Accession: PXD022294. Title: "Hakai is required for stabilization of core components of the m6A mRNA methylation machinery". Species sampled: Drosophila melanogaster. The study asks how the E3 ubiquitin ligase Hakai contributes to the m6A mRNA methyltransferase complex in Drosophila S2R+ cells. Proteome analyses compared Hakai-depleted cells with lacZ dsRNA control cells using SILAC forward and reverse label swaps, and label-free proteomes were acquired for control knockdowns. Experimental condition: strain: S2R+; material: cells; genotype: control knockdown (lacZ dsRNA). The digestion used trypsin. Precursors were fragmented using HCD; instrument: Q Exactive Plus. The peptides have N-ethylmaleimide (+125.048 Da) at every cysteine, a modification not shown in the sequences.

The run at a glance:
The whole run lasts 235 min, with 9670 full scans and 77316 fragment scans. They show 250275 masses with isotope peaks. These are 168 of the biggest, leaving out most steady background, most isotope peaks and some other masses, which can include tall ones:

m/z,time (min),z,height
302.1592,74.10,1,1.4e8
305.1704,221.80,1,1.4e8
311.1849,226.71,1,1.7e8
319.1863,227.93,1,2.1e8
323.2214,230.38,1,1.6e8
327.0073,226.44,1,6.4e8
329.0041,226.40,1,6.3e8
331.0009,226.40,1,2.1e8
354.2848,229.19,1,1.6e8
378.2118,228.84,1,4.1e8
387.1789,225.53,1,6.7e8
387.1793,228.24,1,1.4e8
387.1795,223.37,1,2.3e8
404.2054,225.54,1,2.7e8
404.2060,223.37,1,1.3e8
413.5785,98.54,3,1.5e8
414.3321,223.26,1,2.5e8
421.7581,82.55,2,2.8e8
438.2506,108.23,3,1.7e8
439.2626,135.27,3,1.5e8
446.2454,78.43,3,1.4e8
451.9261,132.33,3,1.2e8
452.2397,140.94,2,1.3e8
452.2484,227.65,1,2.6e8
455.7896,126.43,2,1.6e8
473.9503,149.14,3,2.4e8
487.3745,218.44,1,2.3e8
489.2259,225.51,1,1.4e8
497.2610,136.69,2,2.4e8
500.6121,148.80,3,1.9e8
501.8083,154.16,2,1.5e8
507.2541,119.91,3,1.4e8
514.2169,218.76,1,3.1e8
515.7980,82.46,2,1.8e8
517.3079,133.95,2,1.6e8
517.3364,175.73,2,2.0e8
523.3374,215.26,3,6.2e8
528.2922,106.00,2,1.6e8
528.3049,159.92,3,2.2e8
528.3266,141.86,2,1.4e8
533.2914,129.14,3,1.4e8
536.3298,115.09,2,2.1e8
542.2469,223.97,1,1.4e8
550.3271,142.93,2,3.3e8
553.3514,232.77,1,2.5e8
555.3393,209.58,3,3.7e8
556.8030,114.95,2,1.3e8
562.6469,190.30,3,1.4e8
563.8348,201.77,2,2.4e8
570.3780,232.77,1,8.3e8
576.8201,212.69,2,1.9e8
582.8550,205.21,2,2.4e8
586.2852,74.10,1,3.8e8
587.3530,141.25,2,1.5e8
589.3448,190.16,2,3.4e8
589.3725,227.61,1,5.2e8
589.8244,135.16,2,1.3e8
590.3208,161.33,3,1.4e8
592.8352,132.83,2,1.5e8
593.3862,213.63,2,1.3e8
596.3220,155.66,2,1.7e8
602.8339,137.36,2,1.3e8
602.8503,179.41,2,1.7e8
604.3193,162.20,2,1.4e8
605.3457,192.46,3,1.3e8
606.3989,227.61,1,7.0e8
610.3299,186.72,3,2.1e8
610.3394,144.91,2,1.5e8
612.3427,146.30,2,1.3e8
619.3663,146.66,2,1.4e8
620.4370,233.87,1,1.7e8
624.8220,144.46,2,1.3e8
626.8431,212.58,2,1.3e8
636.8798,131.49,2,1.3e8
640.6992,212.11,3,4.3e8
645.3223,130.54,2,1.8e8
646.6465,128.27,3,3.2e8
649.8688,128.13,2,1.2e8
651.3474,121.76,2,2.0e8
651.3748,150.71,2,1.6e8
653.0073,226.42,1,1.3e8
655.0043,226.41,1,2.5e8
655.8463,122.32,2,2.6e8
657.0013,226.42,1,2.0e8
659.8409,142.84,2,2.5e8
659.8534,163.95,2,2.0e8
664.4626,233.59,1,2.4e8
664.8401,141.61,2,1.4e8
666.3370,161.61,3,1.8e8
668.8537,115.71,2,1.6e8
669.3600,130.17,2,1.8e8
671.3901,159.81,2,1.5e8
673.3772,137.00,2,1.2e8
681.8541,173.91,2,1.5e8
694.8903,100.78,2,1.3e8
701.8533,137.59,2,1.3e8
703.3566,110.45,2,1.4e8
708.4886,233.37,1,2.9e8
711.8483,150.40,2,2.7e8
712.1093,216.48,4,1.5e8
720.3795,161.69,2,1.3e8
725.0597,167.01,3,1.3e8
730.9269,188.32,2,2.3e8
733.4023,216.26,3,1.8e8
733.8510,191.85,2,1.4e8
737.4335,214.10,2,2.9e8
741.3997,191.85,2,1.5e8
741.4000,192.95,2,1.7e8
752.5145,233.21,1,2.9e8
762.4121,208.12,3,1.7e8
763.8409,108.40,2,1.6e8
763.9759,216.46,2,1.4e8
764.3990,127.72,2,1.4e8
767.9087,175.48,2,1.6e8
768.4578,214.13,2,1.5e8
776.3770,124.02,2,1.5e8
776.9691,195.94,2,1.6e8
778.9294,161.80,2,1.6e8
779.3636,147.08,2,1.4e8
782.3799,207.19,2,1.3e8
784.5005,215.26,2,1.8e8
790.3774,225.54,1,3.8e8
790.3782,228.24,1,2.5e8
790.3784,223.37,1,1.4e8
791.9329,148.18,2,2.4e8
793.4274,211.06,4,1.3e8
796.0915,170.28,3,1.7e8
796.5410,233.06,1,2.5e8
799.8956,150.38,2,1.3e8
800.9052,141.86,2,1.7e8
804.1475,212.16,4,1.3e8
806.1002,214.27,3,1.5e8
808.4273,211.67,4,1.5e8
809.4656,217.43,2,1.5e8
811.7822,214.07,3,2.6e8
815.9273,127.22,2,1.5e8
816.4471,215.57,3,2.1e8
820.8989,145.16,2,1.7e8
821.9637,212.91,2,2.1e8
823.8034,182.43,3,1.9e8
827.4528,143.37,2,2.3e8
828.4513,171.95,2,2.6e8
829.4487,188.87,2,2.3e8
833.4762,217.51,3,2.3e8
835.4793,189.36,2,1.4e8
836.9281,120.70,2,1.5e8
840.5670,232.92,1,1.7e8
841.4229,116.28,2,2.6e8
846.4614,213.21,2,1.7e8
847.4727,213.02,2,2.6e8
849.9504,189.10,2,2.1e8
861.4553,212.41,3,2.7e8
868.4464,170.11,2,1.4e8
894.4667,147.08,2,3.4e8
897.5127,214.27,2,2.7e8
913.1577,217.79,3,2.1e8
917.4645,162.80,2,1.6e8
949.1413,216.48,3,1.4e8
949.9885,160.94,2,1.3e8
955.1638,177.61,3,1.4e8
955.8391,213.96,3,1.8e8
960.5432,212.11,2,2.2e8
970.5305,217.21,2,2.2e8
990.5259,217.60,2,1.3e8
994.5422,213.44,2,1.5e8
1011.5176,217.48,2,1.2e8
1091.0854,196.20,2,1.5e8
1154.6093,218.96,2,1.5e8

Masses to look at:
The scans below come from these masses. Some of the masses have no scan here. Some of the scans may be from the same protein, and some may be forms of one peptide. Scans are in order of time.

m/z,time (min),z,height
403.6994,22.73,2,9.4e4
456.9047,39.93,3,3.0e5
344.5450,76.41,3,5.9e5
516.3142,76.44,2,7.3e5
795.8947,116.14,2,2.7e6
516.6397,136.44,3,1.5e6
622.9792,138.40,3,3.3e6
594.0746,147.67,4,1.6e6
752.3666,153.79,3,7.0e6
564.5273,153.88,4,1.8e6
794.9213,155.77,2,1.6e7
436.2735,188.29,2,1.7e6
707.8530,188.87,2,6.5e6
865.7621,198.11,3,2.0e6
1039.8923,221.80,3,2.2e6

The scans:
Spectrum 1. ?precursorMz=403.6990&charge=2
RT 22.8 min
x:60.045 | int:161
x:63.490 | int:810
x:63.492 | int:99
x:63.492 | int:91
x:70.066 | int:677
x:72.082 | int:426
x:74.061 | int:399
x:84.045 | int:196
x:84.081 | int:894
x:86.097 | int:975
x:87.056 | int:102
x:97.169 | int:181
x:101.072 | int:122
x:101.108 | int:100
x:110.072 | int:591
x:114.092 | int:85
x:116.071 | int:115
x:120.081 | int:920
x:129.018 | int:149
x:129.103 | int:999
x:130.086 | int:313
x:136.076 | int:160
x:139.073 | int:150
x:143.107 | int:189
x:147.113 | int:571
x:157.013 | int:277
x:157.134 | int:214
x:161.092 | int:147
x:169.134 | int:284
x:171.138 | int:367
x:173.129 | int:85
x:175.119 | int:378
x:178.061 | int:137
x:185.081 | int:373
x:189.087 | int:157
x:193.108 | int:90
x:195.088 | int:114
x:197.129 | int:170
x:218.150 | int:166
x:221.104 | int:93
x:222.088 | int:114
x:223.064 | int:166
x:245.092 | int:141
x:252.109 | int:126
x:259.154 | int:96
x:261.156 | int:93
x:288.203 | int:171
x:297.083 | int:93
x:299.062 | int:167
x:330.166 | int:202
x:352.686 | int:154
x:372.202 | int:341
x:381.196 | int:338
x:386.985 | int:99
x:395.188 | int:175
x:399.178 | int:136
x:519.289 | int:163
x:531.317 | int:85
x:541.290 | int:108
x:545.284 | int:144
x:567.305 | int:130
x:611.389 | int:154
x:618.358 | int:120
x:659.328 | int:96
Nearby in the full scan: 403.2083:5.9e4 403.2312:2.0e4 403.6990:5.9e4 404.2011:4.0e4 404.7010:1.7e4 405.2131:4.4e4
Proposed peptide: unknown

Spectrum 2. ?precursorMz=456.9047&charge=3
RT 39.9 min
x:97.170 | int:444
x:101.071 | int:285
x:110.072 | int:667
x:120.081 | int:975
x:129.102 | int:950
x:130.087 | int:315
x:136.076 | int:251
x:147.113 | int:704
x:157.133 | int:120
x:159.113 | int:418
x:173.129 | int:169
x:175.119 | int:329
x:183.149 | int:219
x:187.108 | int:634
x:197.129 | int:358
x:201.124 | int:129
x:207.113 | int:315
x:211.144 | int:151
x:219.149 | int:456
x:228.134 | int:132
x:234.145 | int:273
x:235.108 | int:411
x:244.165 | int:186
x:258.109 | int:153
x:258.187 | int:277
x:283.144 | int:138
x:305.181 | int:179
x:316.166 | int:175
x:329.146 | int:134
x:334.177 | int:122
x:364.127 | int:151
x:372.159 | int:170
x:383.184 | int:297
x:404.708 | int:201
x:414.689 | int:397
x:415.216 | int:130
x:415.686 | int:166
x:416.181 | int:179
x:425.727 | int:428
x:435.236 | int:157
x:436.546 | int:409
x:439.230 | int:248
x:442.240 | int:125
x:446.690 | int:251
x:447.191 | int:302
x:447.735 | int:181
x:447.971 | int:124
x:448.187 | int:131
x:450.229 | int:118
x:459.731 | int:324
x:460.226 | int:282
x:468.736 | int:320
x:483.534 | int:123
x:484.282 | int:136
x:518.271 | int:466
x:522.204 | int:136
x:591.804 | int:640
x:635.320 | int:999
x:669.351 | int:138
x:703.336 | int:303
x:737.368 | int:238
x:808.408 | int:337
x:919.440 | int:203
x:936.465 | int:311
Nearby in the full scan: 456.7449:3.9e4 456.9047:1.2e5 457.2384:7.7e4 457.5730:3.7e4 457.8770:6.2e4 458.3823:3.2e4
Proposed peptide: VSFVQASHAHASK
Estimated probability: 99%
Close rivals: -
Explained peaks:
x:97.170 | int:444 | assignment:?
x:101.071 | int:285 | assignment:Q immonium
x:110.072 | int:667 | assignment:H immonium
x:120.081 | int:975 | assignment:F immonium
x:129.102 | int:950 | assignment:y1-H2O
x:130.087 | int:315 | assignment:y1-NH3
x:136.076 | int:251 | assignment:?
x:147.113 | int:704 | assignment:y1
x:157.133 | int:120 | assignment:?
x:159.113 | int:418 | assignment:a2
x:173.129 | int:169 | assignment:?
x:175.119 | int:329 | assignment:?
x:183.149 | int:219 | assignment:?
x:187.108 | int:634 | assignment:b2
x:197.129 | int:358 | assignment:?
x:201.124 | int:129 | assignment:?
x:207.113 | int:315 | assignment:SF-CO internal
x:211.144 | int:151 | assignment:?
x:219.149 | int:456 | assignment:?
x:228.134 | int:132 | assignment:VQ internal
x:234.145 | int:273 | assignment:y2
x:235.108 | int:411 | assignment:SF internal
x:244.165 | int:186 | assignment:?
x:258.109 | int:153 | assignment:?
x:258.187 | int:277 | assignment:?
x:283.144 | int:138 | assignment:?
x:305.181 | int:179 | assignment:y3
x:316.166 | int:175 | assignment:b3-H2O
x:329.146 | int:134 | assignment:?
x:334.177 | int:122 | assignment:b3
x:364.127 | int:151 | assignment:?
x:372.159 | int:170 | assignment:?
x:383.184 | int:297 | assignment:?
x:404.708 | int:201 | assignment:y8++
x:414.689 | int:397 | assignment:?
x:415.216 | int:130 | assignment:?
x:415.686 | int:166 | assignment:?
x:416.181 | int:179 | assignment:?
x:425.727 | int:428 | assignment:?
x:435.236 | int:157 | assignment:?
x:436.546 | int:409 | assignment:?
x:439.230 | int:248 | assignment:?
x:442.240 | int:125 | assignment:y4
x:446.690 | int:251 | assignment:?
x:447.191 | int:302 | assignment:?
x:447.735 | int:181 | assignment:?
x:447.971 | int:124 | assignment:?
x:448.187 | int:131 | assignment:?
x:450.229 | int:118 | assignment:?
x:459.731 | int:324 | assignment:y9-H2O++
x:460.226 | int:282 | assignment:y9-NH3++
x:468.736 | int:320 | assignment:y9++
x:483.534 | int:123 | assignment:?
x:484.282 | int:136 | assignment:?
x:518.271 | int:466 | assignment:y10++
x:522.204 | int:136 | assignment:?
x:591.804 | int:640 | assignment:y11++
x:635.320 | int:999 | assignment:y12++
x:669.351 | int:138 | assignment:?
x:703.336 | int:303 | assignment:?
x:737.368 | int:238 | assignment:y7
x:808.408 | int:337 | assignment:y8
x:919.440 | int:203 | assignment:y9-NH3
x:936.465 | int:311 | assignment:y9

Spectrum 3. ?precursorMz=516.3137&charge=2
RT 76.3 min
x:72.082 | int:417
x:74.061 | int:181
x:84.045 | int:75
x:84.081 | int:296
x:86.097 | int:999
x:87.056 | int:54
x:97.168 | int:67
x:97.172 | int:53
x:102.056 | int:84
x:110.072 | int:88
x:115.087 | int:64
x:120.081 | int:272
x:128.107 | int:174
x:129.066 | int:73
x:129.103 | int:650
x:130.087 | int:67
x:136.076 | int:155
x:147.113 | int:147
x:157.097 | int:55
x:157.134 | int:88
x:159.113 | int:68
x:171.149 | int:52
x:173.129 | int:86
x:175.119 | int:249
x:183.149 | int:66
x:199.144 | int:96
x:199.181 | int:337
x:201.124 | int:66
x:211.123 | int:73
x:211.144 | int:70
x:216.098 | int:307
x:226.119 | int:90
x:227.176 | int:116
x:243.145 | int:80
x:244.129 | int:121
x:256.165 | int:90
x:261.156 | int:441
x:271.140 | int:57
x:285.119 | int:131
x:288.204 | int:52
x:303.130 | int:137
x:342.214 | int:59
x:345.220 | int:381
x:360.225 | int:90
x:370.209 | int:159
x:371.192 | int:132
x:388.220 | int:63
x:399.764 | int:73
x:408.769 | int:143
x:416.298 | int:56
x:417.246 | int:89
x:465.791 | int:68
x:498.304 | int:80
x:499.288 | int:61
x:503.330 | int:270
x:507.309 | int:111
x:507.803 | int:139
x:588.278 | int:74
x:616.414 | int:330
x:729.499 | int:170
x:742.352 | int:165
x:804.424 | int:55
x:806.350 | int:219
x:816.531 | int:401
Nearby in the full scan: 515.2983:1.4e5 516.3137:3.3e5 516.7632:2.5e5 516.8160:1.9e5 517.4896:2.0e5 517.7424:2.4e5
Proposed peptide: TNSLLSIKR
Estimated probability: 99%
Close rivals: -
Explained peaks:
x:72.082 | int:417 | assignment:?
x:74.061 | int:181 | assignment:a1
x:84.045 | int:75 | assignment:?
x:84.081 | int:296 | assignment:K-NH3 immonium
x:86.097 | int:999 | assignment:L/I immonium
x:87.056 | int:54 | assignment:N immonium
x:97.168 | int:67 | assignment:?
x:97.172 | int:53 | assignment:?
x:102.056 | int:84 | assignment:?
x:110.072 | int:88 | assignment:?
x:115.087 | int:64 | assignment:?
x:120.081 | int:272 | assignment:?
x:128.107 | int:174 | assignment:?
x:129.066 | int:73 | assignment:?
x:129.103 | int:650 | assignment:?
x:130.087 | int:67 | assignment:?
x:136.076 | int:155 | assignment:?
x:147.113 | int:147 | assignment:?
x:157.097 | int:55 | assignment:?
x:157.134 | int:88 | assignment:?
x:159.113 | int:68 | assignment:?
x:171.149 | int:52 | assignment:?
x:173.129 | int:86 | assignment:?
x:175.119 | int:249 | assignment:y1
x:183.149 | int:66 | assignment:?
x:199.144 | int:96 | assignment:?
x:199.181 | int:337 | assignment:?
x:201.124 | int:66 | assignment:?
x:211.123 | int:73 | assignment:?
x:211.144 | int:70 | assignment:?
x:216.098 | int:307 | assignment:b2
x:226.119 | int:90 | assignment:?
x:227.176 | int:116 | assignment:?
x:243.145 | int:80 | assignment:?
x:244.129 | int:121 | assignment:?
x:256.165 | int:90 | assignment:?
x:261.156 | int:441 | assignment:?
x:271.140 | int:57 | assignment:?
x:285.119 | int:131 | assignment:b3-H2O
x:288.204 | int:52 | assignment:?
x:303.130 | int:137 | assignment:b3
x:342.214 | int:59 | assignment:?
x:345.220 | int:381 | assignment:?
x:360.225 | int:90 | assignment:?
x:370.209 | int:159 | assignment:?
x:371.192 | int:132 | assignment:?
x:388.220 | int:63 | assignment:?
x:399.764 | int:73 | assignment:y7-H2O++
x:408.769 | int:143 | assignment:y7++
x:416.298 | int:56 | assignment:y3
x:417.246 | int:89 | assignment:?
x:465.791 | int:68 | assignment:y8++
x:498.304 | int:80 | assignment:?
x:499.288 | int:61 | assignment:?
x:503.330 | int:270 | assignment:y4
x:507.309 | int:111 | assignment:parent-H2O++
x:507.803 | int:139 | assignment:parent-NH3++
x:588.278 | int:74 | assignment:?
x:616.414 | int:330 | assignment:y5
x:729.499 | int:170 | assignment:y6
x:742.352 | int:165 | assignment:?
x:804.424 | int:55 | assignment:?
x:806.350 | int:219 | assignment:?
x:816.531 | int:401 | assignment:y7

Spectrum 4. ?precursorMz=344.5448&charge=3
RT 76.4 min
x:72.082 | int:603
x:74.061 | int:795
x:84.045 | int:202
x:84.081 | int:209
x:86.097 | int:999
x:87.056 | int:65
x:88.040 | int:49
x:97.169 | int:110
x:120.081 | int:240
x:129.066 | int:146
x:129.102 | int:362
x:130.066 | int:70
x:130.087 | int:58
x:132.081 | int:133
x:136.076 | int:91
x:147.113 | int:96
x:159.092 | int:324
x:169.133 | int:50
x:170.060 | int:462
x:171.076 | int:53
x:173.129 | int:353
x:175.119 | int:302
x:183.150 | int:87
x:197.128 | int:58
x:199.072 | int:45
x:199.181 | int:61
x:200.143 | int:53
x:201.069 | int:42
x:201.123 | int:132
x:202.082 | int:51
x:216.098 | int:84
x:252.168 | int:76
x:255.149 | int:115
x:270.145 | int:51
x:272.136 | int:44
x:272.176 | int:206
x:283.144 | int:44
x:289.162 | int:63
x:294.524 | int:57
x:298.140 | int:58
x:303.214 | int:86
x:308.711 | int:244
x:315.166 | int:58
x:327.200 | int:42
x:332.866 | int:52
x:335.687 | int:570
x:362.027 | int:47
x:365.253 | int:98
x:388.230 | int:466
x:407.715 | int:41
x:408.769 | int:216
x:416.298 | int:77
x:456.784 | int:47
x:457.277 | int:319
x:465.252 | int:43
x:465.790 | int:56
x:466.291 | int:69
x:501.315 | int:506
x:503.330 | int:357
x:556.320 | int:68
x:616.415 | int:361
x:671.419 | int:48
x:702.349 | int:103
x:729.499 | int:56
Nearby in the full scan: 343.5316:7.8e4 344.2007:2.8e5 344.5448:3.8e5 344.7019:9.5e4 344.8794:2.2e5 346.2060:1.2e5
The same neutral mass as scan 3, in a different charge state and at about the same time. The peaks in common include scan 3's b2, y1, y3, y4, y5, y6, y7++ and y8++.
Proposed peptide: TNSLLSIKR
Estimated probability: 99%
Close rivals: -
Explained peaks:
x:72.082 | int:603 | assignment:?
x:74.061 | int:795 | assignment:a1
x:84.045 | int:202 | assignment:?
x:84.081 | int:209 | assignment:K-NH3 immonium
x:86.097 | int:999 | assignment:L/I immonium
x:87.056 | int:65 | assignment:N immonium
x:88.040 | int:49 | assignment:?
x:97.169 | int:110 | assignment:?
x:120.081 | int:240 | assignment:?
x:129.066 | int:146 | assignment:?
x:129.102 | int:362 | assignment:?
x:130.066 | int:70 | assignment:?
x:130.087 | int:58 | assignment:?
x:132.081 | int:133 | assignment:?
x:136.076 | int:91 | assignment:?
x:147.113 | int:96 | assignment:?
x:159.092 | int:324 | assignment:?
x:169.133 | int:50 | assignment:?
x:170.060 | int:462 | assignment:?
x:171.076 | int:53 | assignment:?
x:173.129 | int:353 | assignment:?
x:175.119 | int:302 | assignment:y1
x:183.150 | int:87 | assignment:?
x:197.128 | int:58 | assignment:?
x:199.072 | int:45 | assignment:b2-NH3
x:199.181 | int:61 | assignment:?
x:200.143 | int:53 | assignment:?
x:201.069 | int:42 | assignment:?
x:201.123 | int:132 | assignment:?
x:202.082 | int:51 | assignment:?
x:216.098 | int:84 | assignment:b2
x:252.168 | int:76 | assignment:y4++
x:255.149 | int:115 | assignment:?
x:270.145 | int:51 | assignment:?
x:272.136 | int:44 | assignment:?
x:272.176 | int:206 | assignment:?
x:283.144 | int:44 | assignment:?
x:289.162 | int:63 | assignment:?
x:294.524 | int:57 | assignment:?
x:298.140 | int:58 | assignment:?
x:303.214 | int:86 | assignment:y2
x:308.711 | int:244 | assignment:y5++
x:315.166 | int:58 | assignment:NSL internal
x:327.200 | int:42 | assignment:?
x:332.866 | int:52 | assignment:?
x:335.687 | int:570 | assignment:?
x:362.027 | int:47 | assignment:?
x:365.253 | int:98 | assignment:y6++
x:388.230 | int:466 | assignment:?
x:407.715 | int:41 | assignment:?
x:408.769 | int:216 | assignment:y7++
x:416.298 | int:77 | assignment:y3
x:456.784 | int:47 | assignment:y8-H2O++
x:457.277 | int:319 | assignment:y8-NH3++
x:465.252 | int:43 | assignment:?
x:465.790 | int:56 | assignment:y8++
x:466.291 | int:69 | assignment:?
x:501.315 | int:506 | assignment:?
x:503.330 | int:357 | assignment:y4
x:556.320 | int:68 | assignment:?
x:616.415 | int:361 | assignment:y5
x:671.419 | int:48 | assignment:?
x:702.349 | int:103 | assignment:?
x:729.499 | int:56 | assignment:y6

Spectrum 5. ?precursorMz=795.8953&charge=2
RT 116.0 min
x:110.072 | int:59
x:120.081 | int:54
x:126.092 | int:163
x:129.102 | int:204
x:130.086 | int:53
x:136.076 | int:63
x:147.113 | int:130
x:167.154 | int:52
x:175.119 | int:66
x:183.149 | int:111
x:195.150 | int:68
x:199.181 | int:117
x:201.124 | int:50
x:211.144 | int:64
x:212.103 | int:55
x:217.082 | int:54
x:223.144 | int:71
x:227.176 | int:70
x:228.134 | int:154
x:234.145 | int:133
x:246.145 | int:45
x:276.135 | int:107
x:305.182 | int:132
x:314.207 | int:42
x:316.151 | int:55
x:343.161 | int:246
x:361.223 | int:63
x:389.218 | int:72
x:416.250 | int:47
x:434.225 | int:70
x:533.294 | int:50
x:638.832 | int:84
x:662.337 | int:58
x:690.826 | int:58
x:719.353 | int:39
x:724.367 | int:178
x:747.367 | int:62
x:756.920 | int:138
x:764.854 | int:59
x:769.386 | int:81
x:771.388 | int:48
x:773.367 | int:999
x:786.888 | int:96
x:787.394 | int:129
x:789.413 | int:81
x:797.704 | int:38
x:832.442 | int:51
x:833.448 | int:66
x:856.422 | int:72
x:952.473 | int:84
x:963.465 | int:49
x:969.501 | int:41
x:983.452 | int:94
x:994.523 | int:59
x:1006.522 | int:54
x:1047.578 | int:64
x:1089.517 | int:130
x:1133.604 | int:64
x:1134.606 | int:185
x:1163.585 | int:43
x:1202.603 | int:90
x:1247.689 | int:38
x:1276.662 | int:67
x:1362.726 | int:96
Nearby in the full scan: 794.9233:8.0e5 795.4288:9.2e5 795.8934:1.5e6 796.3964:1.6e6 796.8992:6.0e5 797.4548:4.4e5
Proposed peptide: DLVVMEEELVEASK
Estimated probability: 80%
Close rivals: another sequence or form 20%
Explained peaks:
x:110.072 | int:59 | assignment:?
x:120.081 | int:54 | assignment:?
x:126.092 | int:163 | assignment:?
x:129.102 | int:204 | assignment:y1-H2O
x:130.086 | int:53 | assignment:y1-NH3
x:136.076 | int:63 | assignment:?
x:147.113 | int:130 | assignment:y1
x:167.154 | int:52 | assignment:?
x:175.119 | int:66 | assignment:?
x:183.149 | int:111 | assignment:?
x:195.150 | int:68 | assignment:?
x:199.181 | int:117 | assignment:?
x:201.124 | int:50 | assignment:a2
x:211.144 | int:64 | assignment:?
x:212.103 | int:55 | assignment:?
x:217.082 | int:54 | assignment:?
x:223.144 | int:71 | assignment:?
x:227.176 | int:70 | assignment:?
x:228.134 | int:154 | assignment:?
x:234.145 | int:133 | assignment:y2
x:246.145 | int:45 | assignment:?
x:276.135 | int:107 | assignment:?
x:305.182 | int:132 | assignment:y3
x:314.207 | int:42 | assignment:?
x:316.151 | int:55 | assignment:?
x:343.161 | int:246 | assignment:?
x:361.223 | int:63 | assignment:?
x:389.218 | int:72 | assignment:?
x:416.250 | int:47 | assignment:?
x:434.225 | int:70 | assignment:y4
x:533.294 | int:50 | assignment:y5
x:638.832 | int:84 | assignment:?
x:662.337 | int:58 | assignment:?
x:690.826 | int:58 | assignment:?
x:719.353 | int:39 | assignment:?
x:724.367 | int:178 | assignment:?
x:747.367 | int:62 | assignment:?
x:756.920 | int:138 | assignment:?
x:764.854 | int:59 | assignment:?
x:769.386 | int:81 | assignment:?
x:771.388 | int:48 | assignment:?
x:773.367 | int:999 | assignment:?
x:786.888 | int:96 | assignment:?
x:787.394 | int:129 | assignment:parent-NH3++
x:789.413 | int:81 | assignment:?
x:797.704 | int:38 | assignment:?
x:832.442 | int:51 | assignment:?
x:833.448 | int:66 | assignment:?
x:856.422 | int:72 | assignment:?
x:952.473 | int:84 | assignment:?
x:963.465 | int:49 | assignment:?
x:969.501 | int:41 | assignment:?
x:983.452 | int:94 | assignment:?
x:994.523 | int:59 | assignment:?
x:1006.522 | int:54 | assignment:?
x:1047.578 | int:64 | assignment:?
x:1089.517 | int:130 | assignment:?
x:1133.604 | int:64 | assignment:?
x:1134.606 | int:185 | assignment:?
x:1163.585 | int:43 | assignment:?
x:1202.603 | int:90 | assignment:?
x:1247.689 | int:38 | assignment:?
x:1276.662 | int:67 | assignment:?
x:1362.726 | int:96 | assignment:?

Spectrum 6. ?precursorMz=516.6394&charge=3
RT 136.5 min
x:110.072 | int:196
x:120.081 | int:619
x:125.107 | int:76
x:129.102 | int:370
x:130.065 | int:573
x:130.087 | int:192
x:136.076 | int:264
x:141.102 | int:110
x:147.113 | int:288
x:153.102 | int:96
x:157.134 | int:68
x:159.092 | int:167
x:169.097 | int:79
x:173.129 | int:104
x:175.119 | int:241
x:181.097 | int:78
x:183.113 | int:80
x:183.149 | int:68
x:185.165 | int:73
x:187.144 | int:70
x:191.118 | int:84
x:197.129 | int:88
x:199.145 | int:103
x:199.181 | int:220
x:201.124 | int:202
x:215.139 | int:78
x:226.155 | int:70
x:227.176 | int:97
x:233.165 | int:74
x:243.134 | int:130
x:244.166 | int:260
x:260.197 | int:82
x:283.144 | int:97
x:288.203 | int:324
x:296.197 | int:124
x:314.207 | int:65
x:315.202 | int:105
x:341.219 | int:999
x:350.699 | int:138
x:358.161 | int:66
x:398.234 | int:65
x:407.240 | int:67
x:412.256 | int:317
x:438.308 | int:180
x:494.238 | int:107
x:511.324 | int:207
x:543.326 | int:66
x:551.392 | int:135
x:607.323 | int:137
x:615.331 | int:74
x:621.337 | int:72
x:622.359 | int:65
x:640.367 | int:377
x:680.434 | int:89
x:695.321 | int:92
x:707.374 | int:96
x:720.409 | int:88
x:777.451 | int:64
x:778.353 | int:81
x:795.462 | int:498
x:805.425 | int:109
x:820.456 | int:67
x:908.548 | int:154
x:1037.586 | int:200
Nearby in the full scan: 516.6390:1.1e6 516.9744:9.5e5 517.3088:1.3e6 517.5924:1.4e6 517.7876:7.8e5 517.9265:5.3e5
Proposed peptide: KPLVIEDIEVAPPK
Estimated probability: 99%
Close rivals: -
Explained peaks:
x:110.072 | int:196 | assignment:?
x:120.081 | int:619 | assignment:?
x:125.107 | int:76 | assignment:?
x:129.102 | int:370 | assignment:y1-H2O
x:130.065 | int:573 | assignment:?
x:130.087 | int:192 | assignment:y1-NH3
x:136.076 | int:264 | assignment:?
x:141.102 | int:110 | assignment:?
x:147.113 | int:288 | assignment:y1
x:153.102 | int:96 | assignment:?
x:157.134 | int:68 | assignment:?
x:159.092 | int:167 | assignment:?
x:169.097 | int:79 | assignment:?
x:173.129 | int:104 | assignment:?
x:175.119 | int:241 | assignment:?
x:181.097 | int:78 | assignment:?
x:183.113 | int:80 | assignment:?
x:183.149 | int:68 | assignment:?
x:185.165 | int:73 | assignment:?
x:187.144 | int:70 | assignment:?
x:191.118 | int:84 | assignment:?
x:197.129 | int:88 | assignment:?
x:199.145 | int:103 | assignment:?
x:199.181 | int:220 | assignment:?
x:201.124 | int:202 | assignment:?
x:215.139 | int:78 | assignment:?
x:226.155 | int:70 | assignment:b2
x:227.176 | int:97 | assignment:?
x:233.165 | int:74 | assignment:?
x:243.134 | int:130 | assignment:?
x:244.166 | int:260 | assignment:y2
x:260.197 | int:82 | assignment:?
x:283.144 | int:97 | assignment:?
x:288.203 | int:324 | assignment:?
x:296.197 | int:124 | assignment:?
x:314.207 | int:65 | assignment:?
x:315.202 | int:105 | assignment:?
x:341.219 | int:999 | assignment:y3
x:350.699 | int:138 | assignment:?
x:358.161 | int:66 | assignment:IED internal
x:398.234 | int:65 | assignment:b7++
x:407.240 | int:67 | assignment:?
x:412.256 | int:317 | assignment:y4
x:438.308 | int:180 | assignment:b4
x:494.238 | int:107 | assignment:?
x:511.324 | int:207 | assignment:y5
x:543.326 | int:66 | assignment:?
x:551.392 | int:135 | assignment:b5
x:607.323 | int:137 | assignment:?
x:615.331 | int:74 | assignment:?
x:621.337 | int:72 | assignment:?
x:622.359 | int:65 | assignment:y6-H2O
x:640.367 | int:377 | assignment:y6
x:680.434 | int:89 | assignment:b6
x:695.321 | int:92 | assignment:?
x:707.374 | int:96 | assignment:?
x:720.409 | int:88 | assignment:?
x:777.451 | int:64 | assignment:b7-H2O
x:778.353 | int:81 | assignment:?
x:795.462 | int:498 | assignment:b7
x:805.425 | int:109 | assignment:?
x:820.456 | int:67 | assignment:?
x:908.548 | int:154 | assignment:b8
x:1037.586 | int:200 | assignment:b9

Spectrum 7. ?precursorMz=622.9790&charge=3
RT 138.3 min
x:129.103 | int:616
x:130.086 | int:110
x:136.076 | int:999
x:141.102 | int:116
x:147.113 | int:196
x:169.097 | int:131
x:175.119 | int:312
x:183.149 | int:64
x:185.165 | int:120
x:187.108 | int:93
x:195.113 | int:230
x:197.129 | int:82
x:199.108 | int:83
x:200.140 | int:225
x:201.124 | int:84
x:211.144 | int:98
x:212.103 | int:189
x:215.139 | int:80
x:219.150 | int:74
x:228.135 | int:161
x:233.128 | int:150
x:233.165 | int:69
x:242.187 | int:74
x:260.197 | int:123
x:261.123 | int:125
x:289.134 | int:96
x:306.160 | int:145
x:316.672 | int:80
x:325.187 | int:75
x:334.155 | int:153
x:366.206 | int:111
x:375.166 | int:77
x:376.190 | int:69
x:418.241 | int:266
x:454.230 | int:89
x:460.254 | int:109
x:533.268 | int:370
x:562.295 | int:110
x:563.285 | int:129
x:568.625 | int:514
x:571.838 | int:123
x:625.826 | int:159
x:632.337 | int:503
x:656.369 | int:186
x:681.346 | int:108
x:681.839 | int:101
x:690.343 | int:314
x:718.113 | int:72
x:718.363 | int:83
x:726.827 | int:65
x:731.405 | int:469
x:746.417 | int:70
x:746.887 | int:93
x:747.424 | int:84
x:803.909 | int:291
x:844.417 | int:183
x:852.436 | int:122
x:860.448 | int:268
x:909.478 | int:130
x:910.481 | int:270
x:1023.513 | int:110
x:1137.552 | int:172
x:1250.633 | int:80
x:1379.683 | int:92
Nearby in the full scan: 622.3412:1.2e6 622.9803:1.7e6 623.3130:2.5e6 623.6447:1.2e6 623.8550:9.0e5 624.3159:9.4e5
Proposed peptide: YPNIELNYEVVDKDR
Estimated probability: 99%
Close rivals: -
Explained peaks:
x:129.103 | int:616 | assignment:?
x:130.086 | int:110 | assignment:?
x:136.076 | int:999 | assignment:Y immonium
x:141.102 | int:116 | assignment:?
x:147.113 | int:196 | assignment:?
x:169.097 | int:131 | assignment:?
x:175.119 | int:312 | assignment:y1
x:183.149 | int:64 | assignment:?
x:185.165 | int:120 | assignment:?
x:187.108 | int:93 | assignment:?
x:195.113 | int:230 | assignment:?
x:197.129 | int:82 | assignment:?
x:199.108 | int:83 | assignment:?
x:200.140 | int:225 | assignment:NI-CO internal
x:201.124 | int:84 | assignment:?
x:211.144 | int:98 | assignment:?
x:212.103 | int:189 | assignment:PN internal
x:215.139 | int:80 | assignment:?
x:219.150 | int:74 | assignment:?
x:228.135 | int:161 | assignment:NI internal
x:233.128 | int:150 | assignment:a2
x:233.165 | int:69 | assignment:?
x:242.187 | int:74 | assignment:?
x:260.197 | int:123 | assignment:?
x:261.123 | int:125 | assignment:b2
x:289.134 | int:96 | assignment:?
x:306.160 | int:145 | assignment:?
x:316.672 | int:80 | assignment:y5++
x:325.187 | int:75 | assignment:PNI internal
x:334.155 | int:153 | assignment:?
x:366.206 | int:111 | assignment:y6++
x:375.166 | int:77 | assignment:b3
x:376.190 | int:69 | assignment:?
x:418.241 | int:266 | assignment:y3
x:454.230 | int:89 | assignment:PNIE internal
x:460.254 | int:109 | assignment:?
x:533.268 | int:370 | assignment:y4
x:562.295 | int:110 | assignment:?
x:563.285 | int:129 | assignment:?
x:568.625 | int:514 | assignment:y14+++
x:571.838 | int:123 | assignment:?
x:625.826 | int:159 | assignment:y10++
x:632.337 | int:503 | assignment:y5
x:656.369 | int:186 | assignment:?
x:681.346 | int:108 | assignment:y11-H2O++
x:681.839 | int:101 | assignment:?
x:690.343 | int:314 | assignment:y11++
x:718.113 | int:72 | assignment:?
x:718.363 | int:83 | assignment:?
x:726.827 | int:65 | assignment:?
x:731.405 | int:469 | assignment:y6
x:746.417 | int:70 | assignment:?
x:746.887 | int:93 | assignment:y12++
x:747.424 | int:84 | assignment:?
x:803.909 | int:291 | assignment:y13++
x:844.417 | int:183 | assignment:b7
x:852.436 | int:122 | assignment:y14++
x:860.448 | int:268 | assignment:y7
x:909.478 | int:130 | assignment:?
x:910.481 | int:270 | assignment:?
x:1023.513 | int:110 | assignment:y8
x:1137.552 | int:172 | assignment:y9
x:1250.633 | int:80 | assignment:y10
x:1379.683 | int:92 | assignment:y11

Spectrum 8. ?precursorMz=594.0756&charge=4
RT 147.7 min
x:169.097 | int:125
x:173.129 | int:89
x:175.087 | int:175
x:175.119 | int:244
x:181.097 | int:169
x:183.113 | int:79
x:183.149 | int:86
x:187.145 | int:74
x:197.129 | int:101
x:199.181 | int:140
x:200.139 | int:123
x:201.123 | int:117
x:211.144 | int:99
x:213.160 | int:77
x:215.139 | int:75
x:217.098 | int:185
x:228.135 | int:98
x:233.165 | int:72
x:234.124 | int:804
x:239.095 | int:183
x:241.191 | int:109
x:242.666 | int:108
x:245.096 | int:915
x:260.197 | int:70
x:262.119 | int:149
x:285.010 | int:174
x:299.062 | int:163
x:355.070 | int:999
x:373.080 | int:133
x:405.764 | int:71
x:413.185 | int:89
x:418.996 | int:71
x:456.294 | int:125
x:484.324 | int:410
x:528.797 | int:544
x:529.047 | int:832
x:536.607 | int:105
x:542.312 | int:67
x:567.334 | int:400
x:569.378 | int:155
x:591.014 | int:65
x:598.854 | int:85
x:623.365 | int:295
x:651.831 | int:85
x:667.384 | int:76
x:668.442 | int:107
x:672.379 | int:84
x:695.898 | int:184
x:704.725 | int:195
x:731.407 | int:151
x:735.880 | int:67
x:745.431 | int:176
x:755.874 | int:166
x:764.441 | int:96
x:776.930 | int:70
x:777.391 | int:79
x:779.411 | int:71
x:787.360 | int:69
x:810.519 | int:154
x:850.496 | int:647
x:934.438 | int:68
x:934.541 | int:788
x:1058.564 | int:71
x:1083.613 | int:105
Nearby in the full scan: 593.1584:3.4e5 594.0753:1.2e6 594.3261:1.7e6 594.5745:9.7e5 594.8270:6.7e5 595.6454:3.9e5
Proposed peptide: NFPM[Oxidation]PAPLVGHLDASPTKPVLR
Estimated probability: 99%
Close rivals: -
Explained peaks:
x:169.097 | int:125 | assignment:PA internal
x:173.129 | int:89 | assignment:?
x:175.087 | int:175 | assignment:?
x:175.119 | int:244 | assignment:y1
x:181.097 | int:169 | assignment:?
x:183.113 | int:79 | assignment:?
x:183.149 | int:86 | assignment:PL-CO internal
x:187.145 | int:74 | assignment:?
x:197.129 | int:101 | assignment:PV internal
x:199.181 | int:140 | assignment:?
x:200.139 | int:123 | assignment:?
x:201.123 | int:117 | assignment:?
x:211.144 | int:99 | assignment:PL internal
x:213.160 | int:77 | assignment:LV internal
x:215.139 | int:75 | assignment:?
x:217.098 | int:185 | assignment:?
x:228.135 | int:98 | assignment:?
x:233.165 | int:72 | assignment:?
x:234.124 | int:804 | assignment:a2
x:239.095 | int:183 | assignment:?
x:241.191 | int:109 | assignment:?
x:242.666 | int:108 | assignment:y4++
x:245.096 | int:915 | assignment:b2-NH3
x:260.197 | int:70 | assignment:?
x:262.119 | int:149 | assignment:b2
x:285.010 | int:174 | assignment:?
x:299.062 | int:163 | assignment:?
x:355.070 | int:999 | assignment:?
x:373.080 | int:133 | assignment:?
x:405.764 | int:71 | assignment:y7++
x:413.185 | int:89 | assignment:PM[Oxidation]PA internal
x:418.996 | int:71 | assignment:?
x:456.294 | int:125 | assignment:?
x:484.324 | int:410 | assignment:y4
x:528.797 | int:544 | assignment:y20++++
x:529.047 | int:832 | assignment:y20++++ M+1
x:536.607 | int:105 | assignment:?
x:542.312 | int:67 | assignment:y10++
x:567.334 | int:400 | assignment:y16+++
x:569.378 | int:155 | assignment:?
x:591.014 | int:65 | assignment:y17+++
x:598.854 | int:85 | assignment:y11++
x:623.365 | int:295 | assignment:y18+++
x:651.831 | int:85 | assignment:?
x:667.384 | int:76 | assignment:y12++
x:668.442 | int:107 | assignment:?
x:672.379 | int:84 | assignment:y19+++
x:695.898 | int:184 | assignment:y13++
x:704.725 | int:195 | assignment:y20+++
x:731.407 | int:151 | assignment:?
x:735.880 | int:67 | assignment:?
x:745.431 | int:176 | assignment:y14++
x:755.874 | int:166 | assignment:?
x:764.441 | int:96 | assignment:?
x:776.930 | int:70 | assignment:?
x:777.391 | int:79 | assignment:?
x:779.411 | int:71 | assignment:?
x:787.360 | int:69 | assignment:?
x:810.519 | int:154 | assignment:y7
x:850.496 | int:647 | assignment:y16++
x:934.438 | int:68 | assignment:?
x:934.541 | int:788 | assignment:y18++
x:1058.564 | int:71 | assignment:?
x:1083.613 | int:105 | assignment:y10

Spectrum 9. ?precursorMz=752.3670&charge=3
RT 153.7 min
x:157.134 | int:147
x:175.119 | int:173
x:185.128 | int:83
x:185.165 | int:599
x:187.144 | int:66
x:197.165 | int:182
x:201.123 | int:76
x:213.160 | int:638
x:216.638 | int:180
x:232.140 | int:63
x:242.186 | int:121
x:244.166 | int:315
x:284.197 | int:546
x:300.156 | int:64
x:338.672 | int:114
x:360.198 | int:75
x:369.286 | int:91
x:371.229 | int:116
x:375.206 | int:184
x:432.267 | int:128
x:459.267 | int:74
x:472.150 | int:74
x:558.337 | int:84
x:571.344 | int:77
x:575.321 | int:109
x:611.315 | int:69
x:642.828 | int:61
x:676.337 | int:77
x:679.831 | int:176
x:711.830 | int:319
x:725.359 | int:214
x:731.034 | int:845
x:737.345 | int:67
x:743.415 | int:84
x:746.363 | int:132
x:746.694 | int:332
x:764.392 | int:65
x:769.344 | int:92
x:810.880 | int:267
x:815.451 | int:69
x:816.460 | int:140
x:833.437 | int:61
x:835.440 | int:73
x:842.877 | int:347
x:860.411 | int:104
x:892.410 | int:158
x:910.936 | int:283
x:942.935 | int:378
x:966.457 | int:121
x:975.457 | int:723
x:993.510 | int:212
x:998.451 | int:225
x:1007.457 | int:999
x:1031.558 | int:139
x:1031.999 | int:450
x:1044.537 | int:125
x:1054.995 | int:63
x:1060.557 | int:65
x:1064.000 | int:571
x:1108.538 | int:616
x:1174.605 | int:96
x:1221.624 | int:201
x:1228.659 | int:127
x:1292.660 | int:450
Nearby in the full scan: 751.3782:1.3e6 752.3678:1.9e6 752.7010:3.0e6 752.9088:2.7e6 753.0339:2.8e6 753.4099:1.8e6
Proposed peptide: KIETVFDIM[Oxidation]ELEDEDRTR
Estimated probability: 99%
Close rivals: -
Explained peaks:
x:157.134 | int:147 | assignment:?
x:175.119 | int:173 | assignment:y1
x:185.128 | int:83 | assignment:?
x:185.165 | int:599 | assignment:?
x:187.144 | int:66 | assignment:?
x:197.165 | int:182 | assignment:?
x:201.123 | int:76 | assignment:?
x:213.160 | int:638 | assignment:?
x:216.638 | int:180 | assignment:y3++
x:232.140 | int:63 | assignment:?
x:242.186 | int:121 | assignment:b2
x:244.166 | int:315 | assignment:?
x:284.197 | int:546 | assignment:?
x:300.156 | int:64 | assignment:?
x:338.672 | int:114 | assignment:y5++
x:360.198 | int:75 | assignment:?
x:369.286 | int:91 | assignment:?
x:371.229 | int:116 | assignment:b3
x:375.206 | int:184 | assignment:?
x:432.267 | int:128 | assignment:y3
x:459.267 | int:74 | assignment:?
x:472.150 | int:74 | assignment:?
x:558.337 | int:84 | assignment:?
x:571.344 | int:77 | assignment:b5
x:575.321 | int:109 | assignment:?
x:611.315 | int:69 | assignment:?
x:642.828 | int:61 | assignment:?
x:676.337 | int:77 | assignment:y5
x:679.831 | int:176 | assignment:y11-CH4SO++
x:711.830 | int:319 | assignment:y11++
x:725.359 | int:214 | assignment:?
x:731.034 | int:845 | assignment:parent-CH4SO+++
x:737.345 | int:67 | assignment:y12-CH4SO++
x:743.415 | int:84 | assignment:?
x:746.363 | int:132 | assignment:parent-H2O+++
x:746.694 | int:332 | assignment:parent-NH3+++
x:764.392 | int:65 | assignment:?
x:769.344 | int:92 | assignment:y12++
x:810.880 | int:267 | assignment:y13-CH4SO++
x:815.451 | int:69 | assignment:?
x:816.460 | int:140 | assignment:?
x:833.437 | int:61 | assignment:b7
x:835.440 | int:73 | assignment:?
x:842.877 | int:347 | assignment:y13++
x:860.411 | int:104 | assignment:y14-CH4SO++
x:892.410 | int:158 | assignment:y14++
x:910.936 | int:283 | assignment:y15-CH4SO++
x:942.935 | int:378 | assignment:y15++
x:966.457 | int:121 | assignment:?
x:975.457 | int:723 | assignment:y16-CH4SO++
x:993.510 | int:212 | assignment:?
x:998.451 | int:225 | assignment:y16-H2O++
x:1007.457 | int:999 | assignment:y16++
x:1031.558 | int:139 | assignment:?
x:1031.999 | int:450 | assignment:y17-CH4SO++
x:1044.537 | int:125 | assignment:?
x:1054.995 | int:63 | assignment:y17-H2O++
x:1060.557 | int:65 | assignment:?
x:1064.000 | int:571 | assignment:y17++
x:1108.538 | int:616 | assignment:?
x:1174.605 | int:96 | assignment:?
x:1221.624 | int:201 | assignment:?
x:1228.659 | int:127 | assignment:?
x:1292.660 | int:450 | assignment:?
Another precursor seems to contribute: VTQNGWAWVVQGR, charge 2, m/z 750.89; its peaks: b2 201.123, y2 232.140, y3 360.198, y4 459.267, y5 558.337, y7 815.451

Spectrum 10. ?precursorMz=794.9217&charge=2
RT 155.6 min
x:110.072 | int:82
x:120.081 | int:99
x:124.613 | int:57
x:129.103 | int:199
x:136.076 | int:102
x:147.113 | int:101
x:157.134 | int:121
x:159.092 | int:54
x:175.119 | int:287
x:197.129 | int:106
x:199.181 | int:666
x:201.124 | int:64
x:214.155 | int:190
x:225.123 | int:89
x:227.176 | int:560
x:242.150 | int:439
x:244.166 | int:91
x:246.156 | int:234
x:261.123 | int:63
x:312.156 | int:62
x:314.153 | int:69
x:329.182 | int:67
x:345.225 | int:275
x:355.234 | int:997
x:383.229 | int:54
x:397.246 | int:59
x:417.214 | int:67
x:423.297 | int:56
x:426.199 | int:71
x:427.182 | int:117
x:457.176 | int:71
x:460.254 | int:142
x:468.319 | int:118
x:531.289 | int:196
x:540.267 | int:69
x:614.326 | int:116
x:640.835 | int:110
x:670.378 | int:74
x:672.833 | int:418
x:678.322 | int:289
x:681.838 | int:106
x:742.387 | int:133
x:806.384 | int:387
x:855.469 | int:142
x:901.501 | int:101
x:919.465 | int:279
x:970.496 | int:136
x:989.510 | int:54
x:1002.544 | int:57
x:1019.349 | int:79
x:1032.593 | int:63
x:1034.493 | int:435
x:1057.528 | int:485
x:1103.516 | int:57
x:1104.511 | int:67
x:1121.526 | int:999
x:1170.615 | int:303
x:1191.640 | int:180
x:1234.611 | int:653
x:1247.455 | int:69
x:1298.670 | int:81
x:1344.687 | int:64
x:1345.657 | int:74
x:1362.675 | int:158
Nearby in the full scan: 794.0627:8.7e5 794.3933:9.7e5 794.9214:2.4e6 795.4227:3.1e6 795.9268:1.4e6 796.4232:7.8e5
Proposed peptide: LLQLSDLQM[Oxidation]ADVAR
Estimated probability: 99%
Close rivals: -
Explained peaks:
x:110.072 | int:82 | assignment:?
x:120.081 | int:99 | assignment:?
x:124.613 | int:57 | assignment:?
x:129.103 | int:199 | assignment:?
x:136.076 | int:102 | assignment:?
x:147.113 | int:101 | assignment:?
x:157.134 | int:121 | assignment:?
x:159.092 | int:54 | assignment:?
x:175.119 | int:287 | assignment:y1
x:197.129 | int:106 | assignment:?
x:199.181 | int:666 | assignment:a2
x:201.124 | int:64 | assignment:LS internal
x:214.155 | int:190 | assignment:LQ-CO internal
x:225.123 | int:89 | assignment:?
x:227.176 | int:560 | assignment:b2
x:242.150 | int:439 | assignment:LQ internal
x:244.166 | int:91 | assignment:?
x:246.156 | int:234 | assignment:y2
x:261.123 | int:63 | assignment:?
x:312.156 | int:62 | assignment:?
x:314.153 | int:69 | assignment:?
x:329.182 | int:67 | assignment:QLS internal
x:345.225 | int:275 | assignment:y3
x:355.234 | int:997 | assignment:b3
x:383.229 | int:54 | assignment:?
x:397.246 | int:59 | assignment:?
x:417.214 | int:67 | assignment:?
x:423.297 | int:56 | assignment:?
x:426.199 | int:71 | assignment:?
x:427.182 | int:117 | assignment:?
x:457.176 | int:71 | assignment:?
x:460.254 | int:142 | assignment:y4
x:468.319 | int:118 | assignment:b4
x:531.289 | int:196 | assignment:y5
x:540.267 | int:69 | assignment:?
x:614.326 | int:116 | assignment:y6-CH4SO
x:640.835 | int:110 | assignment:?
x:670.378 | int:74 | assignment:b6
x:672.833 | int:418 | assignment:y12-H2O++
x:678.322 | int:289 | assignment:y6
x:681.838 | int:106 | assignment:y12++
x:742.387 | int:133 | assignment:y7-CH4SO
x:806.384 | int:387 | assignment:y7
x:855.469 | int:142 | assignment:y8-CH4SO
x:901.501 | int:101 | assignment:?
x:919.465 | int:279 | assignment:y8
x:970.496 | int:136 | assignment:y9-CH4SO
x:989.510 | int:54 | assignment:?
x:1002.544 | int:57 | assignment:?
x:1019.349 | int:79 | assignment:?
x:1032.593 | int:63 | assignment:?
x:1034.493 | int:435 | assignment:y9
x:1057.528 | int:485 | assignment:y10-CH4SO
x:1103.516 | int:57 | assignment:y10-H2O
x:1104.511 | int:67 | assignment:y10-H2O M+1
x:1121.526 | int:999 | assignment:y10
x:1170.615 | int:303 | assignment:y11-CH4SO
x:1191.640 | int:180 | assignment:?
x:1234.611 | int:653 | assignment:y11
x:1247.455 | int:69 | assignment:?
x:1298.670 | int:81 | assignment:y12-CH4SO
x:1344.687 | int:64 | assignment:?
x:1345.657 | int:74 | assignment:?
x:1362.675 | int:158 | assignment:y12

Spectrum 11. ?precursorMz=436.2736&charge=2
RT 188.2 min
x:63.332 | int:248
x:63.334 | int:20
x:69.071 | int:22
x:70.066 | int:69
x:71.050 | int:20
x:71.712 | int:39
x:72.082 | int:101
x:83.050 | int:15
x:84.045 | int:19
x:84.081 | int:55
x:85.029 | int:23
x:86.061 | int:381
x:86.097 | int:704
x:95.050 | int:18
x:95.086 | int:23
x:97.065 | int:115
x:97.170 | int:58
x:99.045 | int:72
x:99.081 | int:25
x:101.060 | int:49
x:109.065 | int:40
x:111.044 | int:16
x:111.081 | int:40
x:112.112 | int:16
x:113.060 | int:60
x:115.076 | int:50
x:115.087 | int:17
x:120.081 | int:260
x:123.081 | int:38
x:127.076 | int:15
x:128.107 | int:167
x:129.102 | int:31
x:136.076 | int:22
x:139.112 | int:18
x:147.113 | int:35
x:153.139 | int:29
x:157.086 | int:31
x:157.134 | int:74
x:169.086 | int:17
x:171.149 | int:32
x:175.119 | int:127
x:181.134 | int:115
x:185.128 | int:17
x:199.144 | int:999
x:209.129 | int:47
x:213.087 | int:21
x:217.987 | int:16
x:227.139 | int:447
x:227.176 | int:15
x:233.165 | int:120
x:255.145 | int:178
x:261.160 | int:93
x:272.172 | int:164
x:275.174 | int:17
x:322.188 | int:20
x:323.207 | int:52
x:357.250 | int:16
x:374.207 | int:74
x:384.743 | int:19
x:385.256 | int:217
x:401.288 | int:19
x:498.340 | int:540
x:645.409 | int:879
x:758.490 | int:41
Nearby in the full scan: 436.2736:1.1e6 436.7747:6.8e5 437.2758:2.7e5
Proposed peptide: LYPLLPR
Estimated probability: 85%
Close rivals: another sequence or form 15%
Explained peaks:
x:63.332 | int:248 | assignment:?
x:63.334 | int:20 | assignment:?
x:69.071 | int:22 | assignment:?
x:70.066 | int:69 | assignment:P immonium
x:71.050 | int:20 | assignment:?
x:71.712 | int:39 | assignment:?
x:72.082 | int:101 | assignment:?
x:83.050 | int:15 | assignment:?
x:84.045 | int:19 | assignment:?
x:84.081 | int:55 | assignment:?
x:85.029 | int:23 | assignment:?
x:86.061 | int:381 | assignment:?
x:86.097 | int:704 | assignment:L/I immonium
x:95.050 | int:18 | assignment:?
x:95.086 | int:23 | assignment:?
x:97.065 | int:115 | assignment:?
x:97.170 | int:58 | assignment:?
x:99.045 | int:72 | assignment:?
x:99.081 | int:25 | assignment:?
x:101.060 | int:49 | assignment:?
x:109.065 | int:40 | assignment:?
x:111.044 | int:16 | assignment:?
x:111.081 | int:40 | assignment:?
x:112.112 | int:16 | assignment:?
x:113.060 | int:60 | assignment:?
x:115.076 | int:50 | assignment:?
x:115.087 | int:17 | assignment:?
x:120.081 | int:260 | assignment:?
x:123.081 | int:38 | assignment:?
x:127.076 | int:15 | assignment:?
x:128.107 | int:167 | assignment:?
x:129.102 | int:31 | assignment:?
x:136.076 | int:22 | assignment:Y immonium
x:139.112 | int:18 | assignment:?
x:147.113 | int:35 | assignment:?
x:153.139 | int:29 | assignment:?
x:157.086 | int:31 | assignment:?
x:157.134 | int:74 | assignment:?
x:169.086 | int:17 | assignment:?
x:171.149 | int:32 | assignment:?
x:175.119 | int:127 | assignment:y1
x:181.134 | int:115 | assignment:?
x:185.128 | int:17 | assignment:?
x:199.144 | int:999 | assignment:?
x:209.129 | int:47 | assignment:?
x:213.087 | int:21 | assignment:?
x:217.987 | int:16 | assignment:?
x:227.139 | int:447 | assignment:?
x:227.176 | int:15 | assignment:?
x:233.165 | int:120 | assignment:?
x:255.145 | int:178 | assignment:y2-NH3
x:261.160 | int:93 | assignment:?
x:272.172 | int:164 | assignment:y2
x:275.174 | int:17 | assignment:?
x:322.188 | int:20 | assignment:?
x:323.207 | int:52 | assignment:?
x:357.250 | int:16 | assignment:?
x:374.207 | int:74 | assignment:b3
x:384.743 | int:19 | assignment:?
x:385.256 | int:217 | assignment:y3
x:401.288 | int:19 | assignment:?
x:498.340 | int:540 | assignment:y4
x:645.409 | int:879 | assignment:?
x:758.490 | int:41 | assignment:?

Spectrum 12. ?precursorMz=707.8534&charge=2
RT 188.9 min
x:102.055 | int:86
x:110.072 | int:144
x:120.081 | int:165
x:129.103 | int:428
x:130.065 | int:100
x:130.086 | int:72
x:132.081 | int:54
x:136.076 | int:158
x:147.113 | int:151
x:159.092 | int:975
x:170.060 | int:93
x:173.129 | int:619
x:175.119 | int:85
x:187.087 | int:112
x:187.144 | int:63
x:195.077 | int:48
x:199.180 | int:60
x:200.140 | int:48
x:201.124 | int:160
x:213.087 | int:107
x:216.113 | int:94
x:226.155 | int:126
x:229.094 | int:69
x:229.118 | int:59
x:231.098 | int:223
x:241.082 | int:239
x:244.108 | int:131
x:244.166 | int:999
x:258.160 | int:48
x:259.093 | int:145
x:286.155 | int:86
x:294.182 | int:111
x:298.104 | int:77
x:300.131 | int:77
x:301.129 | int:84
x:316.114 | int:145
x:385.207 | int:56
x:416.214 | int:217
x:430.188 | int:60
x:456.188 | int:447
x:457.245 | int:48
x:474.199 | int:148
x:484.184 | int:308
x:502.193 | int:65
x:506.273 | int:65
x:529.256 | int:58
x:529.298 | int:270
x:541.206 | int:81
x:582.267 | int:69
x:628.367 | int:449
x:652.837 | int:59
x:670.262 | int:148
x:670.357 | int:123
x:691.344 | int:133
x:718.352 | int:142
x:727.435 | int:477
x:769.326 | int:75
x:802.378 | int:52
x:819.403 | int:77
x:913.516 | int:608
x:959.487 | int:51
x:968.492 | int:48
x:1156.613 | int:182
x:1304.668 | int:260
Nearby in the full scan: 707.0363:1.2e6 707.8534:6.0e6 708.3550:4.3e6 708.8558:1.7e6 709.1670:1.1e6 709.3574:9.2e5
Proposed peptide: EEGWWVVIGDPK
Estimated probability: 99%
Close rivals: -
Explained peaks:
x:102.055 | int:86 | assignment:a1
x:110.072 | int:144 | assignment:?
x:120.081 | int:165 | assignment:?
x:129.103 | int:428 | assignment:y1-H2O
x:130.065 | int:100 | assignment:?
x:130.086 | int:72 | assignment:y1-NH3
x:132.081 | int:54 | assignment:?
x:136.076 | int:158 | assignment:?
x:147.113 | int:151 | assignment:y1
x:159.092 | int:975 | assignment:W immonium
x:170.060 | int:93 | assignment:?
x:173.129 | int:619 | assignment:?
x:175.119 | int:85 | assignment:?
x:187.087 | int:112 | assignment:?
x:187.144 | int:63 | assignment:?
x:195.077 | int:48 | assignment:?
x:199.180 | int:60 | assignment:?
x:200.140 | int:48 | assignment:?
x:201.124 | int:160 | assignment:?
x:213.087 | int:107 | assignment:DP internal
x:216.113 | int:94 | assignment:GW-CO internal
x:226.155 | int:126 | assignment:y2-H2O
x:229.094 | int:69 | assignment:?
x:229.118 | int:59 | assignment:?
x:231.098 | int:223 | assignment:a2
x:241.082 | int:239 | assignment:b2-H2O
x:244.108 | int:131 | assignment:GW internal
x:244.166 | int:999 | assignment:y2
x:258.160 | int:48 | assignment:WV-CO internal
x:259.093 | int:145 | assignment:b2
x:286.155 | int:86 | assignment:WV internal
x:294.182 | int:111 | assignment:?
x:298.104 | int:77 | assignment:b3-H2O
x:300.131 | int:77 | assignment:?
x:301.129 | int:84 | assignment:?
x:316.114 | int:145 | assignment:b3
x:385.207 | int:56 | assignment:VIGD internal
x:416.214 | int:217 | assignment:y4
x:430.188 | int:60 | assignment:GWW internal
x:456.188 | int:447 | assignment:?
x:457.245 | int:48 | assignment:?
x:474.199 | int:148 | assignment:a4
x:484.184 | int:308 | assignment:b4-H2O
x:502.193 | int:65 | assignment:b4
x:506.273 | int:65 | assignment:?
x:529.256 | int:58 | assignment:GWWV internal
x:529.298 | int:270 | assignment:y5
x:541.206 | int:81 | assignment:?
x:582.267 | int:69 | assignment:?
x:628.367 | int:449 | assignment:y6
x:652.837 | int:59 | assignment:?
x:670.262 | int:148 | assignment:b5-H2O
x:670.357 | int:123 | assignment:?
x:691.344 | int:133 | assignment:?
x:718.352 | int:142 | assignment:?
x:727.435 | int:477 | assignment:y7
x:769.326 | int:75 | assignment:b6-H2O
x:802.378 | int:52 | assignment:?
x:819.403 | int:77 | assignment:?
x:913.516 | int:608 | assignment:y8
x:959.487 | int:51 | assignment:?
x:968.492 | int:48 | assignment:?
x:1156.613 | int:182 | assignment:y10
x:1304.668 | int:260 | assignment:?

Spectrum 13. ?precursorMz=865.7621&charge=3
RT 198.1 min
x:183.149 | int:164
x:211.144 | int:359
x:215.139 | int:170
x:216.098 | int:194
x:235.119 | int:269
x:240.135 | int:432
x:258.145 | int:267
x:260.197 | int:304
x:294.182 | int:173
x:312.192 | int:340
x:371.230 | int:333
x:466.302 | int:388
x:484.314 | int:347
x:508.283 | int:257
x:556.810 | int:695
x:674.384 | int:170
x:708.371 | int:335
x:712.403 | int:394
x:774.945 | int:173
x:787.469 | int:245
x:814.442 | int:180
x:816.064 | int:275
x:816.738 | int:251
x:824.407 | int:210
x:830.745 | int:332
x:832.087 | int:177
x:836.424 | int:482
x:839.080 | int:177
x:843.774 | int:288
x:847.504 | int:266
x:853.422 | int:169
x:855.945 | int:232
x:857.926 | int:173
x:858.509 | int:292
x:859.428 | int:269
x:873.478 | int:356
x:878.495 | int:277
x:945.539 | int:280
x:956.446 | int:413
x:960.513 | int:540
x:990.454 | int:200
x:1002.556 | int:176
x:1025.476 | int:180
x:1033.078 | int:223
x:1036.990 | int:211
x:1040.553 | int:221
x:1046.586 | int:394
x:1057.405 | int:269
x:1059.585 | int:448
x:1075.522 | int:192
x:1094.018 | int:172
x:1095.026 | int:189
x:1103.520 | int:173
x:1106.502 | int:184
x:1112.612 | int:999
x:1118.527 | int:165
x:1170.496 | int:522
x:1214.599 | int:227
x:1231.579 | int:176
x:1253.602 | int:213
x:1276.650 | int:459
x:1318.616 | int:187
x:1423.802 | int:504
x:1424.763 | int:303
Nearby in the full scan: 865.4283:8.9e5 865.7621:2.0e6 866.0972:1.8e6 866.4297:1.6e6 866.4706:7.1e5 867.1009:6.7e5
Proposed peptide: no peptide assigned

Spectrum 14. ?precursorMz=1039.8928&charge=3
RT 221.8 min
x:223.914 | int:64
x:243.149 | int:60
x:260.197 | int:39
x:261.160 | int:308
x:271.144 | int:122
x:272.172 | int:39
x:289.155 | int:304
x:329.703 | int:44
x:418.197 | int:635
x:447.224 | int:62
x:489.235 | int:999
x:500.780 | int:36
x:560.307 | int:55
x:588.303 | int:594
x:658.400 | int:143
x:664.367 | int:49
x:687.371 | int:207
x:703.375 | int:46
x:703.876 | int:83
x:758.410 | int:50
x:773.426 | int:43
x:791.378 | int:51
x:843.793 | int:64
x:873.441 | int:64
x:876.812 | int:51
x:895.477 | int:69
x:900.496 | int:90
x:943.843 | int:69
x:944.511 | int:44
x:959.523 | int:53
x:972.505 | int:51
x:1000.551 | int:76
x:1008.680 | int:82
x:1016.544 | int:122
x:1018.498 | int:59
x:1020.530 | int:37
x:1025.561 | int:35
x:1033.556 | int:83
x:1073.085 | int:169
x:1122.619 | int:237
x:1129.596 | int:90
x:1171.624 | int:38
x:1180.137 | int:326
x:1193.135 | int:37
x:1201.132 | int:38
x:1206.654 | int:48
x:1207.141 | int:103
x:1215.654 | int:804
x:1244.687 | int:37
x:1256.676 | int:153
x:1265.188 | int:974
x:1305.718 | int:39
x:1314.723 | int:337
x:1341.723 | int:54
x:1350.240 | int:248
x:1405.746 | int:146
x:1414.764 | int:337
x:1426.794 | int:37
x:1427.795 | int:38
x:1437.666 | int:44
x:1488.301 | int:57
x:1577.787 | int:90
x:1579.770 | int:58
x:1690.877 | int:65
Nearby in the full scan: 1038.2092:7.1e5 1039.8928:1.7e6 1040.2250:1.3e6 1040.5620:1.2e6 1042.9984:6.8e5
Proposed peptide: not identified

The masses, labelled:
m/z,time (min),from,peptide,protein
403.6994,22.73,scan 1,no label,-
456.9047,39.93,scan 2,VSFVQASHAHASK,CdGAPr
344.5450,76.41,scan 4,TNSLLSIKR,Brr2
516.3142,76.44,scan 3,TNSLLSIKR,Brr2
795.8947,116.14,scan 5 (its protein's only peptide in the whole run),DLVVMEEELVEASK (uncertain),"Dhc1, if the peptide is right (rests on one peptide)"
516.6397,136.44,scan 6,KPLVIEDIEVAPPK,Fdh
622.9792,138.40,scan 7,YPNIELNYEVVDKDR,Brr2
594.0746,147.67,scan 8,NFPM[Oxidation]PAPLVGHLDASPTKPVLR,CdGAPr
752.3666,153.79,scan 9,KIETVFDIM[Oxidation]ELEDEDRTR,Brr2
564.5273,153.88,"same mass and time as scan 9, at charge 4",KIETVFDIM[Oxidation]ELEDEDRTR,Brr2
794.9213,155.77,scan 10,LLQLSDLQM[Oxidation]ADVAR,Brr2
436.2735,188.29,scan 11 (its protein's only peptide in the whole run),LYPLLPR,EMSY (rests on one peptide)
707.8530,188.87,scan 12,EEGWWVVIGDPK,Brr2
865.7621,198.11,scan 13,no label,-
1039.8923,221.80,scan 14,no label,-

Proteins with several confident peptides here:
- Scans 2 and 8: 2 peptides of GTPase-activating protein CdGAPr (CdGAPr, Q9VIS1). These scans cover residues 368-389 and 791-803 of its 1843 residues.
- Scans 3, 4, 7, 9, 10 and 12: 5 peptides of U5 small nuclear ribonucleoprotein 200 kDa helicase (Brr2, Q9VUV9). These scans cover residues 1982-2013, 2018-2032 and 2065-2085 of its 2142 residues.